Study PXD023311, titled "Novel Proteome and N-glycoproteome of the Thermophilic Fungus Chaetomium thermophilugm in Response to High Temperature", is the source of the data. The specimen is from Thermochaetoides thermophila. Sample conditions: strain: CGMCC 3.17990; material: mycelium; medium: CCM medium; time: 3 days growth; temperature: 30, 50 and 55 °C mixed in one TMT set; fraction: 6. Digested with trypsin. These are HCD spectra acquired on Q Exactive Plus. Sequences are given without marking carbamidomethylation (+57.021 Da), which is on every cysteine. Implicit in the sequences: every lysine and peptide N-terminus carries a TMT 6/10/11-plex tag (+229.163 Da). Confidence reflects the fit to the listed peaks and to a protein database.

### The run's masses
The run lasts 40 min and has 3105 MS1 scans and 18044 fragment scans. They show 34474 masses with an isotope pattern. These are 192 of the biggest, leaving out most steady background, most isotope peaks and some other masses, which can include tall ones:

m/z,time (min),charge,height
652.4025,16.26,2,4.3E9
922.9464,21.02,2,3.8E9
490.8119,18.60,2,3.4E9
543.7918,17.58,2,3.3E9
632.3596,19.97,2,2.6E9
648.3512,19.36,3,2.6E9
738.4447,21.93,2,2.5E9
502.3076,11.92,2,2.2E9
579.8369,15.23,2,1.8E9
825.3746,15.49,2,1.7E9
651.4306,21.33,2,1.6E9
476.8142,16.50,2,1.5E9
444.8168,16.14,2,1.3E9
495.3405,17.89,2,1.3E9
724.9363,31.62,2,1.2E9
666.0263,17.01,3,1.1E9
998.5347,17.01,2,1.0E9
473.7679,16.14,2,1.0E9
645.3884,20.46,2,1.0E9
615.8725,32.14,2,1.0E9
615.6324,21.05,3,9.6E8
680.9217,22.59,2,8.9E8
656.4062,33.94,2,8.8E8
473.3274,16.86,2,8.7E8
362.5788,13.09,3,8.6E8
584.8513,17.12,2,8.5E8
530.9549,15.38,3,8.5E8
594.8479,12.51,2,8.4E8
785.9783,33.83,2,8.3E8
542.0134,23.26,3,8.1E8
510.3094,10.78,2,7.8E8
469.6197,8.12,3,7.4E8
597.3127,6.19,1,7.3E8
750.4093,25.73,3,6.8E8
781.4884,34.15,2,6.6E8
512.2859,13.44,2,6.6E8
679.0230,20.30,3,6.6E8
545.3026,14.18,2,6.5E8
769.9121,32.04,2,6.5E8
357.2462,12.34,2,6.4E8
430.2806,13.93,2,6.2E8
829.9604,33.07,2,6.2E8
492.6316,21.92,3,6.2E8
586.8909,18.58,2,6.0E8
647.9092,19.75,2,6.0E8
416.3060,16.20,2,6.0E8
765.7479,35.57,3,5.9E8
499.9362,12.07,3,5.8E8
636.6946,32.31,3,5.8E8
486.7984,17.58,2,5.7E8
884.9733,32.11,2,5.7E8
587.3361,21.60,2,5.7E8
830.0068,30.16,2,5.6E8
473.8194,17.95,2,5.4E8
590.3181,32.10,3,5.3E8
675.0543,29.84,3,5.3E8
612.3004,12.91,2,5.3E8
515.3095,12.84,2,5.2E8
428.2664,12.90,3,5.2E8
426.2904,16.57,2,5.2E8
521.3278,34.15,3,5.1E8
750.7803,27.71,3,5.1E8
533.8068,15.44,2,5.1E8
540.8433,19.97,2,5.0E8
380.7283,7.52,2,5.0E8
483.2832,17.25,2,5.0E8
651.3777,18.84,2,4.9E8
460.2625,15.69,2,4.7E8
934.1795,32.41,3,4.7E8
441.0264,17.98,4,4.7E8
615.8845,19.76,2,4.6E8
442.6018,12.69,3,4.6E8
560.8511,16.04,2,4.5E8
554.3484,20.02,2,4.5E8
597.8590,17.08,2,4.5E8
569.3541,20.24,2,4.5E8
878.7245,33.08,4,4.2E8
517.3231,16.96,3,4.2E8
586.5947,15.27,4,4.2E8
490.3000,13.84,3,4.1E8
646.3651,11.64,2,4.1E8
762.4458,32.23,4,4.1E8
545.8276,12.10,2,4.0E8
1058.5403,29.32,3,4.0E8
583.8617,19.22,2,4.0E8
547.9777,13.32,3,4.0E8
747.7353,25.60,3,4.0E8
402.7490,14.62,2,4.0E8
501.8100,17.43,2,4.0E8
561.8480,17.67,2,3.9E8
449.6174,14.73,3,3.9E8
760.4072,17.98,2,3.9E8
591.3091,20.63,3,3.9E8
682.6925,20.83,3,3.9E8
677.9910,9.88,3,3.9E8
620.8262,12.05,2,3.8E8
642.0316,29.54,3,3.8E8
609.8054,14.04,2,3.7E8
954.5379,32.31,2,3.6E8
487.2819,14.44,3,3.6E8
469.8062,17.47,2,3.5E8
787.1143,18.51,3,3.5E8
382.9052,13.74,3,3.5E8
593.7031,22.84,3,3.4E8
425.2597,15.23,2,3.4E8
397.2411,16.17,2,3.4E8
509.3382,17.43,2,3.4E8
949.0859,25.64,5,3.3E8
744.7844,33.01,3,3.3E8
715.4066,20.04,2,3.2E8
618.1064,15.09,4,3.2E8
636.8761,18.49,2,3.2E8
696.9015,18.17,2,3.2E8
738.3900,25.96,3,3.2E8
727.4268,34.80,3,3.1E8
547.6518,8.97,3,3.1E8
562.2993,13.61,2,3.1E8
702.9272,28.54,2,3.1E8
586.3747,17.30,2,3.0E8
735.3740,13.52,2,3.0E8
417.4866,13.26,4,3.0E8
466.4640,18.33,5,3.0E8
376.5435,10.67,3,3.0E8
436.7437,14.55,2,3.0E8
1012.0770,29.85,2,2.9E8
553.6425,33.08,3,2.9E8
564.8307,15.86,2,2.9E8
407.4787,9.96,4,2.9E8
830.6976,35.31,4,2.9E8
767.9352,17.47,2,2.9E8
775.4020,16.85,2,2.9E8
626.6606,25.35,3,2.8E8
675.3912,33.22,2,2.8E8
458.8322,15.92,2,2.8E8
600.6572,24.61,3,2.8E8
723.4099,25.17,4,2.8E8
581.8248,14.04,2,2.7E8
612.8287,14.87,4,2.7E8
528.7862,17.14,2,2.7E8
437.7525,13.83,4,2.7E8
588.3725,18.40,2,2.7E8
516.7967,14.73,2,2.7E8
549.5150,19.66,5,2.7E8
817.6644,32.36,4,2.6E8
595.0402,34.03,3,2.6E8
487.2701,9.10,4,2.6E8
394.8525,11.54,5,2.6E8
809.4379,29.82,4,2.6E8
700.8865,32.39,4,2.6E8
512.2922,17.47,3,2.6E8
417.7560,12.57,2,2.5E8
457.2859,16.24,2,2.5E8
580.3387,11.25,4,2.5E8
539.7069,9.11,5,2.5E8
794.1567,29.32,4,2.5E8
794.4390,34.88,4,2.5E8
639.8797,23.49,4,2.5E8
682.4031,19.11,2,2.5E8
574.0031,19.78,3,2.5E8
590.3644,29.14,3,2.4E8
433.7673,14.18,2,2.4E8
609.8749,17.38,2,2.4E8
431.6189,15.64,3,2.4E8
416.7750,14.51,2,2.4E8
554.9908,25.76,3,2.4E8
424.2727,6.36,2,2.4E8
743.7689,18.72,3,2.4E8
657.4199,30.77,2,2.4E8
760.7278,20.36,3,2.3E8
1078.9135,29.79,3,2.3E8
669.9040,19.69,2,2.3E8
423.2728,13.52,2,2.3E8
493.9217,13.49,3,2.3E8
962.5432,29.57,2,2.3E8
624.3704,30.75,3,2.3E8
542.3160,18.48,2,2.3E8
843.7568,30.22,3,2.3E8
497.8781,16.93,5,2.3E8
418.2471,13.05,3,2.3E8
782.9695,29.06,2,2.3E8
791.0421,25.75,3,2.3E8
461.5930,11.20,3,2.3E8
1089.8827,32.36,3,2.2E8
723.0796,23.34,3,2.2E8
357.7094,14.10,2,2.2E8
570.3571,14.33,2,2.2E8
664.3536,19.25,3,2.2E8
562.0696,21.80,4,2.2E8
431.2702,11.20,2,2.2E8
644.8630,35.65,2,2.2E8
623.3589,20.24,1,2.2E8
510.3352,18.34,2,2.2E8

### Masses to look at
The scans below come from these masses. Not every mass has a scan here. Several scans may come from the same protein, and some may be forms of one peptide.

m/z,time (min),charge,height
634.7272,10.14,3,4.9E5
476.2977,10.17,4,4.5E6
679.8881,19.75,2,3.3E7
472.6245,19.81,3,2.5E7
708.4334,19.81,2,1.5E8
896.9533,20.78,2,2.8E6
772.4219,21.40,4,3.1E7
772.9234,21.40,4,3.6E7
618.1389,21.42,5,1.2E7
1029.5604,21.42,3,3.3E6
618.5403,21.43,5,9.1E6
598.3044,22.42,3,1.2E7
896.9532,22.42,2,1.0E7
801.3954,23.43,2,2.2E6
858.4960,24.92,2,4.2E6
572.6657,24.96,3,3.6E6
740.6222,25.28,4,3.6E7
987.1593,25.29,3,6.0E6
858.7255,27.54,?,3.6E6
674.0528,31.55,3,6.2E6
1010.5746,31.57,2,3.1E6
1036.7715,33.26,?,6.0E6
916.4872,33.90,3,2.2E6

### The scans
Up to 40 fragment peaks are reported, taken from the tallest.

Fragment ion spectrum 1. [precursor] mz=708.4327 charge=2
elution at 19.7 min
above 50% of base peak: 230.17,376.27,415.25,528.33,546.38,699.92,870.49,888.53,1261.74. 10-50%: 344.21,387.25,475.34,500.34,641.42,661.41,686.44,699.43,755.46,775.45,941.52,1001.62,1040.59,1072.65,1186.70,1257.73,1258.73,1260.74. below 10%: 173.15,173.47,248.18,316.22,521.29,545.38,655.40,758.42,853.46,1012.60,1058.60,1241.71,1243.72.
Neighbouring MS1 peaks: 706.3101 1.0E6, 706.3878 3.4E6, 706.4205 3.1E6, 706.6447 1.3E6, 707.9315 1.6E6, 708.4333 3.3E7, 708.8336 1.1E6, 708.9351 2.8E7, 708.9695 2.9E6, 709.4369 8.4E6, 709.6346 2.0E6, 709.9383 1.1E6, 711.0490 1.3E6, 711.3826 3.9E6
Fragment assignments: y3 (546.38) | b3 (528.33) | b6 (870.49) | b2 (415.25) | parent-NH3²⁺ (699.92) | y1 (376.27) | intact tag (230.17) | y6 (888.53) | y5 (775.45) | b1 (344.21) | b4 (641.42) | b7 (941.52) | b8 (1040.59) | y7 (1001.62) | y2 (475.34) | a2 (387.25) | y4 (661.41) | y8 (1072.65) | parent-H2O²⁺ (699.43) | b5 (755.46) | a3 (500.34) | a1 (316.22) | a8 (1012.60) | b6-NH3 (853.46) | y5-NH3 (758.42)
Sequences that fit:
* NAILNDAVK - high, 99%
Protein: Pyruvate carboxylase (CTHT_0073000, G0SHQ5, Chaetomium thermophilum)

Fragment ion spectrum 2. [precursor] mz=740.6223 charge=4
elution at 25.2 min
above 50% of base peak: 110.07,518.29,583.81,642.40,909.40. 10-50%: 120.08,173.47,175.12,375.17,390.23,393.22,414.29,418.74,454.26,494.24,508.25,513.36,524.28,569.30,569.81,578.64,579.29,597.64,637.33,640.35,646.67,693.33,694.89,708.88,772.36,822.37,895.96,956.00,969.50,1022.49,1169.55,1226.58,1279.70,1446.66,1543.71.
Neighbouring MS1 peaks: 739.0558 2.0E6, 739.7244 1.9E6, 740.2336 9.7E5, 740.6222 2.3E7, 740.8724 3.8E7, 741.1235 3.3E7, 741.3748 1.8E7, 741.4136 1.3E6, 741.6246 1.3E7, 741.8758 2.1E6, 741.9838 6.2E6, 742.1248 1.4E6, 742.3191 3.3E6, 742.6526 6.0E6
Fragment assignments: y8 (909.40) | b8²⁺ (518.29) | Imm-H (110.07) | b4 (642.40) | b9²⁺ (583.81) | y9 (1022.49) | b10²⁺ (640.35) | b11²⁺ (708.88) | b5²⁺ (390.23) | y3 (393.22) | y6 (693.33) | y11 (1226.58) | b15³⁺ (597.64) | y14²⁺ (772.36) | y7 (822.37) | b6²⁺ (418.74) | y14 (1543.71) | b16²⁺ (969.50) | b7²⁺ (454.26) | b3 (513.36) | b10 (1279.70) | b13³⁺ (524.28) | b15²⁺ (895.96) | y10 (1169.55) | y5 (579.29) | b16³⁺ (646.67) | y4 (508.25) | y13 (1446.66) | Imm-F (120.08) | b2 (414.29) | y1 (175.12) | b14³⁺ (578.64) | int. PGYG (375.17)
Sequences that fit:
* IAVEHGAQMIHPGYGFLSENADFAR - high, 99%
Protein: Pyruvate carboxylase (CTHT_0073000, G0SHQ5, Chaetomium thermophilum)

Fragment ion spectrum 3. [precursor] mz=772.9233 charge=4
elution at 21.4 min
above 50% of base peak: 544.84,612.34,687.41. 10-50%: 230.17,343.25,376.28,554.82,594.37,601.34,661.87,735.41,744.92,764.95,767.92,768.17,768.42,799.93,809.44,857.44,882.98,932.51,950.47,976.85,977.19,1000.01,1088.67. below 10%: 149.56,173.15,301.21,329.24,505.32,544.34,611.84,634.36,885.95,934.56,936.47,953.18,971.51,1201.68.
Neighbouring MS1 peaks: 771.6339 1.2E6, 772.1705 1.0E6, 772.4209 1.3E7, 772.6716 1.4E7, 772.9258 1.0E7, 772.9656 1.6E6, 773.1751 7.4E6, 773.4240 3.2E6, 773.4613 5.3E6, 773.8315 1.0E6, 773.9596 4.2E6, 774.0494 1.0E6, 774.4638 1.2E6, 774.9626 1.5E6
Fragment assignments: b7²⁺ (612.34) | y5²⁺ (544.84) | y8²⁺ (687.41) | intact tag (230.17) | b11²⁺ (857.44) | b13²⁺ (950.47) | b8²⁺ (661.87) | y12²⁺ (932.51) | y6²⁺ (594.37) | parent-NH3⁴⁺ (768.17) | parent-NH3⁴⁺+i (768.42) | b9²⁺ (735.41) | b10²⁺ (799.93) | y5 (1088.67) | b6²⁺ (554.82) | parent-H2O⁴⁺ (767.92) | b14²⁺ (1000.01) | y1 (376.28) | y11²⁺ (882.98) | y9²⁺ (744.92) | y10²⁺ (809.44) | b12²⁺ (885.95) | y2 (505.32) | y3 (634.36) | b1 (301.21)
Sequences that fit:
* AASKYEDVFEDGEVPKEEK via the M+2 peak - high, 99%
Protein: Pyruvate carboxylase (CTHT_0073000, G0SHQ5, Chaetomium thermophilum)

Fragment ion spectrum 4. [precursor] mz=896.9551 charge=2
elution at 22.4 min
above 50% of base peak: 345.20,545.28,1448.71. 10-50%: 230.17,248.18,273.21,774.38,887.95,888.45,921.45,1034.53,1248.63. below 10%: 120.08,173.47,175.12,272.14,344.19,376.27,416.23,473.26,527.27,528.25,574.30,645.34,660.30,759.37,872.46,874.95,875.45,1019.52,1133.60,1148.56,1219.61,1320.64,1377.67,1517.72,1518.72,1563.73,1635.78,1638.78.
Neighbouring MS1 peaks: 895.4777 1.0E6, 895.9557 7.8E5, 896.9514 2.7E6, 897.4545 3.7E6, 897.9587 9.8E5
Fragment assignments: b1 (345.20) | y13 (1448.71) | y4 (545.28) | intact tag (230.17) | b10 (1248.63) | b6 (774.38) | b8 (1034.53) | parent-NH3²⁺ (888.45) | b7 (921.45) | parent-H2O²⁺ (887.95) | y8 (1019.52) | b9 (1133.60) | y1 (175.12) | y12 (1377.67) | y10 (1219.61) | b2 (416.23) | y5 (660.30) | b5 (645.34) | y7 (872.46) | y6 (759.37) | y4-NH3 (528.25) | y9 (1148.56) | b4 (574.30) | Imm-F (120.08) | y4-H2O (527.27) | y2-NH3 (272.14) | b3 (473.26) | y11 (1320.64)
Sequences that fit:
* N[Deamidated]AGTAEFLVDQQNR - high, 99%
Protein: Pyruvate carboxylase (CTHT_0073000, G0SHQ5, Chaetomium thermophilum)

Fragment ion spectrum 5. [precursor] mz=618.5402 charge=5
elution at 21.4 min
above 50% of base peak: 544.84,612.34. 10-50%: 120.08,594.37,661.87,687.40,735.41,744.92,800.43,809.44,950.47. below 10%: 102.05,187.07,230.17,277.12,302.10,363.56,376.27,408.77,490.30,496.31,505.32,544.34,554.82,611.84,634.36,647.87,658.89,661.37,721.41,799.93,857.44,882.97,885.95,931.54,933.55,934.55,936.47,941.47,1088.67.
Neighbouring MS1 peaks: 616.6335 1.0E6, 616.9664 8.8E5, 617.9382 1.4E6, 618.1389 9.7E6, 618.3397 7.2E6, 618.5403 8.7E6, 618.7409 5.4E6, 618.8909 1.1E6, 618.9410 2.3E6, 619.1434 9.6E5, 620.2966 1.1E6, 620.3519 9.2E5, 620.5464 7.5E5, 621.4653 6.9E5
Fragment assignments: y5²⁺ (544.84) | b7²⁺ (612.34) | b8²⁺ (661.87) | Imm-F (120.08) | y9²⁺ (744.92) | b9²⁺ (735.41) | y8²⁺ (687.40) | b13²⁺ (950.47) | y6²⁺ (594.37) | y10-H2O²⁺ (800.43) | y10²⁺ (809.44) | b12²⁺ (885.95) | b11²⁺ (857.44) | b10²⁺ (799.93) | b4²⁺ (408.77) | intact tag (230.17) | b6²⁺ (554.82) | y1 (376.27) | b5²⁺ (490.30) | y5³⁺ (363.56) | y7²⁺ (658.89) | y4²⁺ (496.31) | int. EDG (302.10) | y3 (634.36) | int. FE (277.12) | y11²⁺ (882.97) | y2 (505.32) | b13-H2O²⁺ (941.47) | Imm-E (102.05) | y5 (1088.67) | int. GE (187.07)
Sequences that fit:
* AASKYEDVFEDGEVPKEEK via the M+2 peak - high, 99%
Protein: Pyruvate carboxylase (CTHT_0073000, G0SHQ5, Chaetomium thermophilum)

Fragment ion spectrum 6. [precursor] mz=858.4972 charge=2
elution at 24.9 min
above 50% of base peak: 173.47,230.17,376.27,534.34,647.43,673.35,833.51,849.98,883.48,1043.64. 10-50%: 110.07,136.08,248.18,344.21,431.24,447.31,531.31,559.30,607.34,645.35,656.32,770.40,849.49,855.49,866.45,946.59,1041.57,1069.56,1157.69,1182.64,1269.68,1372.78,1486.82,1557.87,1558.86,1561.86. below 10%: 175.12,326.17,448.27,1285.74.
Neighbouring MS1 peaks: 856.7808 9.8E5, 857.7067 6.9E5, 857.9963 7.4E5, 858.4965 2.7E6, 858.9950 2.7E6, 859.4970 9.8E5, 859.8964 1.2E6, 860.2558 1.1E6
Fragment assignments: b4 (673.35) | y7 (1043.64) | intact tag (230.17) | parent-NH3²⁺ (849.98) | y3 (534.34) | y4 (647.43) | y5 (833.51) | b6 (883.48) | y1 (376.27) | b7 (1069.56) | b3 (559.30) | b8 (1182.64) | y2 (447.31) | b1 (344.21) | parent-H2O²⁺ (849.49) | y8 (1157.69) | b2 (431.24) | a4 (645.35) | a7 (1041.57) | a6 (855.49) | a3 (531.31) | b6-NH3 (866.45) | y6 (946.59) | b4-NH3 (656.32) | y10 (1372.78) | b5 (770.40) | b9 (1269.68) | y9 (1285.74)
Sequences that fit:
* NSQNPLWLSAK - high, 99%
Protein: Aminotransferase-like protein (CTHT_0055130, G0SBX4, Chaetomium thermophilum)

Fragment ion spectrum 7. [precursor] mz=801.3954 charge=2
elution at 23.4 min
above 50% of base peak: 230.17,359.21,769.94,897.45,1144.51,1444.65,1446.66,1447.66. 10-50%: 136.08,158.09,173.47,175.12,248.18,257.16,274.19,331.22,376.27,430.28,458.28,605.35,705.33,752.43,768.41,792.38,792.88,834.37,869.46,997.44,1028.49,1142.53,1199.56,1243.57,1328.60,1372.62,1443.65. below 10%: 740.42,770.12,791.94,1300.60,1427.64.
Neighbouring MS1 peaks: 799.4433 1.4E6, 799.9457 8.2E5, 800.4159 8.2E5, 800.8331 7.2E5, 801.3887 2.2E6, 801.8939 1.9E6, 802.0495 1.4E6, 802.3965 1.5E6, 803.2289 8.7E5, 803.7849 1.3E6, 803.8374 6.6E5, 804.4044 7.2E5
Fragment assignments: b5 (897.45) | intact tag (230.17) | b1 (359.21) | y9 (1144.51) | y2 (274.19) | y10 (1243.57) | y1 (175.12) | b2 (458.28) | b3 (605.35) | b9 (1328.60) | y6 (705.33) | y8 (997.44) | b4 (768.41) | a1 (331.22) | b6 (1028.49) | parent-NH3²⁺ (792.88) | Imm-Y (136.08) | a2 (430.28) | y2-NH3 (257.16) | y7 (834.37) | b8 (1199.56) | b7 (1142.53) | a5 (869.46) | y1-NH3 (158.09) | a4 (740.42) | a9 (1300.60)
Sequences that fit:
* EVFYEMNGEVR - high, 99%
Protein: Pyruvate carboxylase (CTHT_0073000, G0SHQ5, Chaetomium thermophilum)

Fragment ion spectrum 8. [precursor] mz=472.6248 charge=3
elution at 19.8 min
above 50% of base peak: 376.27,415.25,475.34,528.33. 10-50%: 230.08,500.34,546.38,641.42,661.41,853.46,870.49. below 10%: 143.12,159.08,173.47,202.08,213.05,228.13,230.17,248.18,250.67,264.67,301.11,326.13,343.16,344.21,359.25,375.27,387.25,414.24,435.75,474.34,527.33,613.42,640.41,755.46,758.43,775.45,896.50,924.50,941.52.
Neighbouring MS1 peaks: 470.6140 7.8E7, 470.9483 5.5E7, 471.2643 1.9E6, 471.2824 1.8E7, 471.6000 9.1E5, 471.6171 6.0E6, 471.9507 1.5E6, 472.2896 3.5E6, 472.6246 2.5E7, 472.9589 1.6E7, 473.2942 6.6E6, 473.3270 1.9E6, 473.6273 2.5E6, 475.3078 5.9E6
The same neutral mass as scan 1, at another charge and at about the same time. Shared peaks include scan 1's b5, b6, b7, y1, y2, y3, y4 and y5.
Fragment assignments: b3 (528.33) | y1 (376.27) | y2 (475.34) | b2 (415.25) | b4 (641.42) | b6 (870.49) | y3 (546.38) | y4 (661.41) | b6-NH3 (853.46) | int. ND (230.08) | a3 (500.34) | intact tag (230.17) | int. LND (343.16) | b1 (344.21) | y5 (775.45) | a2 (387.25) | b5 (755.46) | b7 (941.52) | int. LN (228.13) | b7-NH3 (924.50) | int. NDA (301.11) | int. ND-CO (202.08) | a4 (613.42) | y5-NH3 (758.43) | y1-NH3 (359.25)
Sequences that fit:
* NAILNDAVK - high, 99%
Protein: Pyruvate carboxylase (CTHT_0073000, G0SHQ5, Chaetomium thermophilum)

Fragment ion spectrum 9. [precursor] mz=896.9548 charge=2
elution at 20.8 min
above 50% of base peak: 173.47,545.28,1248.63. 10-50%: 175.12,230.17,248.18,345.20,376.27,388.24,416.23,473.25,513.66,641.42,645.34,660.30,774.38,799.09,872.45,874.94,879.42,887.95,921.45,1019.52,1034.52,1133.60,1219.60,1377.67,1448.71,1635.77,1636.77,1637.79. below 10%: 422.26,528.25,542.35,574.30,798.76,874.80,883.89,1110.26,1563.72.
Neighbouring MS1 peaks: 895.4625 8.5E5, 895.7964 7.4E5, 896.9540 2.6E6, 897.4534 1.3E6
The same precursor as scan 4, but 2 min earlier. The peaks in common include that scan's y1, y4, y5, y7, y8, y10, y12 and y13.
Fragment assignments: y4 (545.28) | b10 (1248.63) | intact tag (230.17) | parent-H2O²⁺ (887.95) | b6 (774.38) | b1 (345.20) | b8 (1034.52) | y13 (1448.71) | b7 (921.45) | y7 (872.45) | b9 (1133.60) | y8 (1019.52) | b2 (416.23) | y12 (1377.67) | b5 (645.34) | b3 (473.25) | y1 (175.12) | y10 (1219.60) | a2 (388.24) | y5 (660.30) | b4 (574.30) | y4-NH3 (528.25)
Sequences that fit:
* N[Deamidated]AGTAEFLVDQQNR - high, 99%
Protein: Pyruvate carboxylase (CTHT_0073000, G0SHQ5, Chaetomium thermophilum)

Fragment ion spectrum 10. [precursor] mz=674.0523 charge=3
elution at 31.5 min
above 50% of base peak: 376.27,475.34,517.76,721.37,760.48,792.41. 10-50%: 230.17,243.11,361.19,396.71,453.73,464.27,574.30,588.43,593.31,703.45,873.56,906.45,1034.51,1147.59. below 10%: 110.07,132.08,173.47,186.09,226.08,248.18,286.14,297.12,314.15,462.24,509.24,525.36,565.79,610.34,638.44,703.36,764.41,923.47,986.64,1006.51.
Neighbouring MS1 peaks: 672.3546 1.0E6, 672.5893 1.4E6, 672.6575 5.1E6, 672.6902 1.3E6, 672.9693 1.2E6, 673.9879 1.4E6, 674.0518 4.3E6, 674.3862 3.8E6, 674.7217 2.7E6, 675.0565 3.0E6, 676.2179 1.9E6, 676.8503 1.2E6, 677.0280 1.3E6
Fragment assignments: y5 (760.48) | y2 (475.34) | y1 (376.27) | b4 (721.37) | b5 (792.41) | y6 (873.56) | b7 (1034.51) | y3 (588.43) | b6 (906.45) | b3 (593.31) | y4 (703.45) | b2 (464.27) | intact tag (230.17) | b8 (1147.59) | int. NQ (243.11) | int. LGD (286.14) | y7 (986.64) | int. AN (186.09) | a7 (1006.51) | int. QAN (314.15) | b4-H2O (703.36) | a5 (764.41)
Sequences that fit:
* AYEQANQLLGDIVK - high, 99%
Protein: Pyruvate carboxylase (CTHT_0073000, G0SHQ5, Chaetomium thermophilum)

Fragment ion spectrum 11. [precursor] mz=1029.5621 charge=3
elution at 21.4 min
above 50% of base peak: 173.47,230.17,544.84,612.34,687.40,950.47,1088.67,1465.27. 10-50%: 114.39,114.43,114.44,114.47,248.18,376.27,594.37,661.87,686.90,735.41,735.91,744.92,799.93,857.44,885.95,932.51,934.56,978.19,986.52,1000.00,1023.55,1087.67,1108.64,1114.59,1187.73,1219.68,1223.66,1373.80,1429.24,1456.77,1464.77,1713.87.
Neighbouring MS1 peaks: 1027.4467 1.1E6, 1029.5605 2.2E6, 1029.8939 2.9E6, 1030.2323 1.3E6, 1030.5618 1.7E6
Fragment assignments: y8²⁺ (687.40) | y5 (1088.67) | b13²⁺ (950.47) | y5²⁺ (544.84) | b7²⁺ (612.34) | intact tag (230.17) | b11²⁺ (857.44) | b14²⁺ (1000.00) | parent-H2O³⁺ (1023.55) | y6²⁺ (594.37) | b7 (1223.66) | y8 (1373.80) | b11 (1713.87) | y12²⁺ (932.51) | y1 (376.27) | y9²⁺ (744.92) | b12²⁺ (885.95) | b10²⁺ (799.93) | b8²⁺ (661.87) | y6 (1187.73) | b6 (1108.64) | y9-H2O²⁺ (735.91) | b9²⁺ (735.41)
Sequences that fit:
* AASKYEDVFEDGEVPKEEK - high, 99%
Protein: Pyruvate carboxylase (CTHT_0073000, G0SHQ5, Chaetomium thermophilum)

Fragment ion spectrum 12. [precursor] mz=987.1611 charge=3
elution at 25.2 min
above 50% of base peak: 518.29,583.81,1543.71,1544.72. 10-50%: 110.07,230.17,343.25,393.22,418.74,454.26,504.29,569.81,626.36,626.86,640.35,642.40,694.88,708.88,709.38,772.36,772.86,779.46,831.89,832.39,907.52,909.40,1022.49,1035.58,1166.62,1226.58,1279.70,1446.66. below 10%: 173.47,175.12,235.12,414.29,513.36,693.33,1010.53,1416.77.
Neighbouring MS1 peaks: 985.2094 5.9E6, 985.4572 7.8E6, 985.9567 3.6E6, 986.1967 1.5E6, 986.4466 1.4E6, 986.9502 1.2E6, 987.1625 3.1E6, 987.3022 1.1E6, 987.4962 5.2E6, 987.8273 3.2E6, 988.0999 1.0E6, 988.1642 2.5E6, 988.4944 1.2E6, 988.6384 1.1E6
Same neutral mass as scan 2, in a different charge state and at about the same time. The peaks in common include scan 2's y3, y6, y8, y9, y11, y13, y14 and y14²⁺.
Fragment assignments: b8²⁺ (518.29) | y14+i (1544.72) | b9²⁺ (583.81) | y14 (1543.71) | Imm-H (110.07) | y3 (393.22) | b10²⁺ (640.35) | b10 (1279.70) | b9 (1166.62) | b4 (642.40) | b11²⁺+i (709.38) | b7²⁺ (454.26) | b11²⁺ (708.88) | y14²⁺+i (772.86) | y11 (1226.58) | y8 (909.40) | y14²⁺ (772.36) | b8 (1035.58) | intact tag (230.17) | y15-H2O²⁺+i (832.39) | b5 (779.46) | y9 (1022.49) | y13 (1446.66) | b6²⁺ (418.74) | b1 (343.25) | b7 (907.52) | y15-H2O²⁺ (831.89) | b3 (513.36) | y6 (693.33) | b2 (414.29) | y1 (175.12) | b11 (1416.77) | int. HP (235.12)
Sequences that fit:
* IAVEHGAQMIHPGYGFLSENADFAR - high, 99%
Protein: Pyruvate carboxylase (CTHT_0073000, G0SHQ5, Chaetomium thermophilum)

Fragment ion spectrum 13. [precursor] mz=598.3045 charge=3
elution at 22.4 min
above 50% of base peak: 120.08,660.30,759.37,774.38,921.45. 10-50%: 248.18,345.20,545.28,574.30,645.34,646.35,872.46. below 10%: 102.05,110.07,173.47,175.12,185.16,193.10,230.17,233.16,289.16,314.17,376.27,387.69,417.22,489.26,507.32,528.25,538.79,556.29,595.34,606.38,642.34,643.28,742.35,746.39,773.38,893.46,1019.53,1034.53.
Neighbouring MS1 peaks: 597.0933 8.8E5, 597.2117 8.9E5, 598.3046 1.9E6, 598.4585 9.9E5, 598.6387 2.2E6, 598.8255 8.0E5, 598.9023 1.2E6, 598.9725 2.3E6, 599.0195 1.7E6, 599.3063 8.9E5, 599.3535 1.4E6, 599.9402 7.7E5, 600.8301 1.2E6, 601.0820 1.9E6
The same neutral mass as scan 9, at another charge, but 2 min later. Shared peaks include scan 9's b6, b7, b8, y1, y4, y5, y7 and y8.
Fragment assignments: b6 (774.38) | y6 (759.37) | y5 (660.30) | Imm-F (120.08) | b7 (921.45) | y4 (545.28) | b5 (645.34) | y7 (872.46) | b4 (574.30) | b1 (345.20) | b8 (1034.53) | y8 (1019.53) | a7 (893.46) | y1 (175.12) | y4-NH3 (528.25) | intact tag (230.17) | b4-H2O (556.29) | a6 (746.39) | y3 (417.22) | y5-NH3 (643.28) | y2 (289.16) | y6-NH3 (742.35) | Imm-E (102.05)
Sequences that fit:
* N[Deamidated]AGTAEFLVDQQNR - high, 99%
Protein: Pyruvate carboxylase (CTHT_0073000, G0SHQ5, Chaetomium thermophilum)

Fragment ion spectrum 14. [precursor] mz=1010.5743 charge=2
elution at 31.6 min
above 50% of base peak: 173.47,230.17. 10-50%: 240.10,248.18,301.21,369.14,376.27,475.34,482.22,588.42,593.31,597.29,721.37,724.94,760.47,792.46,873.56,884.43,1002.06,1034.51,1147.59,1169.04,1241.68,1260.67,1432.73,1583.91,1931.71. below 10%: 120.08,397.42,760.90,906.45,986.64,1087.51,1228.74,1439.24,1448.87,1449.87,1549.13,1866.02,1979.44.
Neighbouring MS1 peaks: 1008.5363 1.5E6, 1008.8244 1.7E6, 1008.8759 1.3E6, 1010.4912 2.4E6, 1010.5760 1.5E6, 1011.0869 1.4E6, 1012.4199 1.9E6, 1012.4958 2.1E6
Same neutral mass as scan 10, in a different charge state and at about the same time. Shared peaks include scan 10's b7, b8, y1, y2, y3, y5, y6 and y7.
Fragment assignments: intact tag (230.17) | y1 (376.27) | b7 (1034.51) | y3 (588.42) | y5 (760.47) | b3 (593.31) | parent-NH3²⁺ (1002.06) | b8 (1147.59) | b11 (1432.73) | b4 (721.37) | y2 (475.34) | y6 (873.56) | b1 (301.21) | b9 (1260.67) | y9 (1228.74) | y7 (986.64) | b6 (906.45)
Sequences that fit:
* AYEQANQLLGDIVK - high, 99%
Protein: Pyruvate carboxylase (CTHT_0073000, G0SHQ5, Chaetomium thermophilum)

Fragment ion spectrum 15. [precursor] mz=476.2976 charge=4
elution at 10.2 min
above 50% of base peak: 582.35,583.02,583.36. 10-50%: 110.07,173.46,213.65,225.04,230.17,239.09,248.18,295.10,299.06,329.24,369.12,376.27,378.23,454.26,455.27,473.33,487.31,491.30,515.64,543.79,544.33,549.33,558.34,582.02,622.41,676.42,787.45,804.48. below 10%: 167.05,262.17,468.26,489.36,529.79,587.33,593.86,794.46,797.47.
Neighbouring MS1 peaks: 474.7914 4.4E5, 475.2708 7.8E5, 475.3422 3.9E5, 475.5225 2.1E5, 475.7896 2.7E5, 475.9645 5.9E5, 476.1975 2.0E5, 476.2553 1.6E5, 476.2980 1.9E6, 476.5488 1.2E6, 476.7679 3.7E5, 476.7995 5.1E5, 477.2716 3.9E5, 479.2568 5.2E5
Fragment assignments: y1 (376.27) | y2 (473.33) | intact tag (230.17) | b6²⁺ (544.33) | b5²⁺ (487.31) | b7²⁺ (593.86)
Sequences that fit:
* KASVENVSRPK - fairly high, 90%
Protein: Pyruvate carboxylase (CTHT_0073000, G0SHQ5, Chaetomium thermophilum)

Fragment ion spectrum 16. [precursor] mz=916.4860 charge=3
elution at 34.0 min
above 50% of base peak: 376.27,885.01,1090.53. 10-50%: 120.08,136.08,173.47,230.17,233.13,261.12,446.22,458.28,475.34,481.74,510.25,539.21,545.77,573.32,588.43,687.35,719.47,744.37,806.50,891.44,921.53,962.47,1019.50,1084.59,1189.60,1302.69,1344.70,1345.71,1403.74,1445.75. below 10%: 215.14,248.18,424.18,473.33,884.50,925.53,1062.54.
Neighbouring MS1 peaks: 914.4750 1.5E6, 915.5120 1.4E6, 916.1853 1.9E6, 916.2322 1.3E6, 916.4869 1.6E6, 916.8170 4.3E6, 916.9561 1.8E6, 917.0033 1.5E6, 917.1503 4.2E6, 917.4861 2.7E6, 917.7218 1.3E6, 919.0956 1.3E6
Fragment assignments: b10 (1090.53) | y1 (376.27) | y9+i (1345.71) | b11 (1189.60) | y9 (1344.70) | y2 (475.34) | b7 (891.44) | b6 (744.37) | b9 (1019.50) | y3 (588.43) | b5 (687.35) | y5 (806.50) | y6 (921.53) | Imm-F (120.08) | intact tag (230.17) | y7 (1084.59) | int. PY-CO (233.13) | b12 (1302.69) | int. PY (261.12) | y4 (719.47) | b8 (962.47) | b13 (1403.74) | int. PYYD (539.21) | Imm-Y (136.08) | y10 (1445.75) | b2 (458.28) | a10 (1062.54) | int. IT (215.14) | int. PYY (424.18)
Sequences that fit:
* LDGGN[Deamidated]GFAGAVITPYYDSMLVK - fairly high, 95%
Protein: Pyruvate carboxylase (CTHT_0073000, G0SHQ5, Chaetomium thermophilum)

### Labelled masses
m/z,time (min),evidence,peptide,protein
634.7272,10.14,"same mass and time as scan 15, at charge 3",KASVENVSRPK,Pyruvate carboxylase (G0SHQ5)
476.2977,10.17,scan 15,KASVENVSRPK,Pyruvate carboxylase (G0SHQ5)
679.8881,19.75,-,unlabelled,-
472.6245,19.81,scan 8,NAILNDAVK,Pyruvate carboxylase (G0SHQ5)
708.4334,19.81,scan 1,NAILNDAVK,Pyruvate carboxylase (G0SHQ5)
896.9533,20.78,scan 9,N[Deamidated]AGTAEFLVDQQNR,Pyruvate carboxylase (G0SHQ5)
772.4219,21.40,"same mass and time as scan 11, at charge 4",AASKYEDVFEDGEVPKEEK,Pyruvate carboxylase (G0SHQ5)
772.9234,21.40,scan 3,AASKYEDVFEDGEVPKEEK via the M+2 peak,Pyruvate carboxylase (G0SHQ5)
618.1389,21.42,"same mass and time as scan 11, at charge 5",AASKYEDVFEDGEVPKEEK,Pyruvate carboxylase (G0SHQ5)
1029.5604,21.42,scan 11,AASKYEDVFEDGEVPKEEK,Pyruvate carboxylase (G0SHQ5)
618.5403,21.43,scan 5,AASKYEDVFEDGEVPKEEK via the M+2 peak,Pyruvate carboxylase (G0SHQ5)
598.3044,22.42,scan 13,N[Deamidated]AGTAEFLVDQQNR,Pyruvate carboxylase (G0SHQ5)
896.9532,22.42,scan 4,N[Deamidated]AGTAEFLVDQQNR,Pyruvate carboxylase (G0SHQ5)
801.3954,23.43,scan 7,EVFYEMNGEVR,Pyruvate carboxylase (G0SHQ5)
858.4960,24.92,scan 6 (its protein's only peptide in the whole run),NSQNPLWLSAK,Aminotransferase-like protein (G0SBX4) (rests on one peptide)
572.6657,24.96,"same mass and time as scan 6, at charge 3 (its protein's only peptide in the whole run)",NSQNPLWLSAK,Aminotransferase-like protein (G0SBX4) (rests on one peptide)
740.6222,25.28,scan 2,IAVEHGAQMIHPGYGFLSENADFAR,Pyruvate carboxylase (G0SHQ5)
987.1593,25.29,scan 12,IAVEHGAQMIHPGYGFLSENADFAR,Pyruvate carboxylase (G0SHQ5)
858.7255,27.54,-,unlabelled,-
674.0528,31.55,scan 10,AYEQANQLLGDIVK,Pyruvate carboxylase (G0SHQ5)
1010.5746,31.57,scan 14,AYEQANQLLGDIVK,Pyruvate carboxylase (G0SHQ5)
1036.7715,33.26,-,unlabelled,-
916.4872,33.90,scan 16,LDGGN[Deamidated]GFAGAVITPYYDSMLVK,Pyruvate carboxylase (G0SHQ5)

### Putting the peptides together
- Scans 1, 2, 3, 4, 5, 7, 8, 9, 10, 11, 12, 13, 14, 15 and 16: 8 peptides of Pyruvate carboxylase (CTHT_0073000, G0SHQ5, Chaetomium thermophilum). These scans cover residues 6-24, 108-132, 292-300, 309-322, 410-431, 902-915, 1084-1094 and 1102-1112 of its 1192 residues.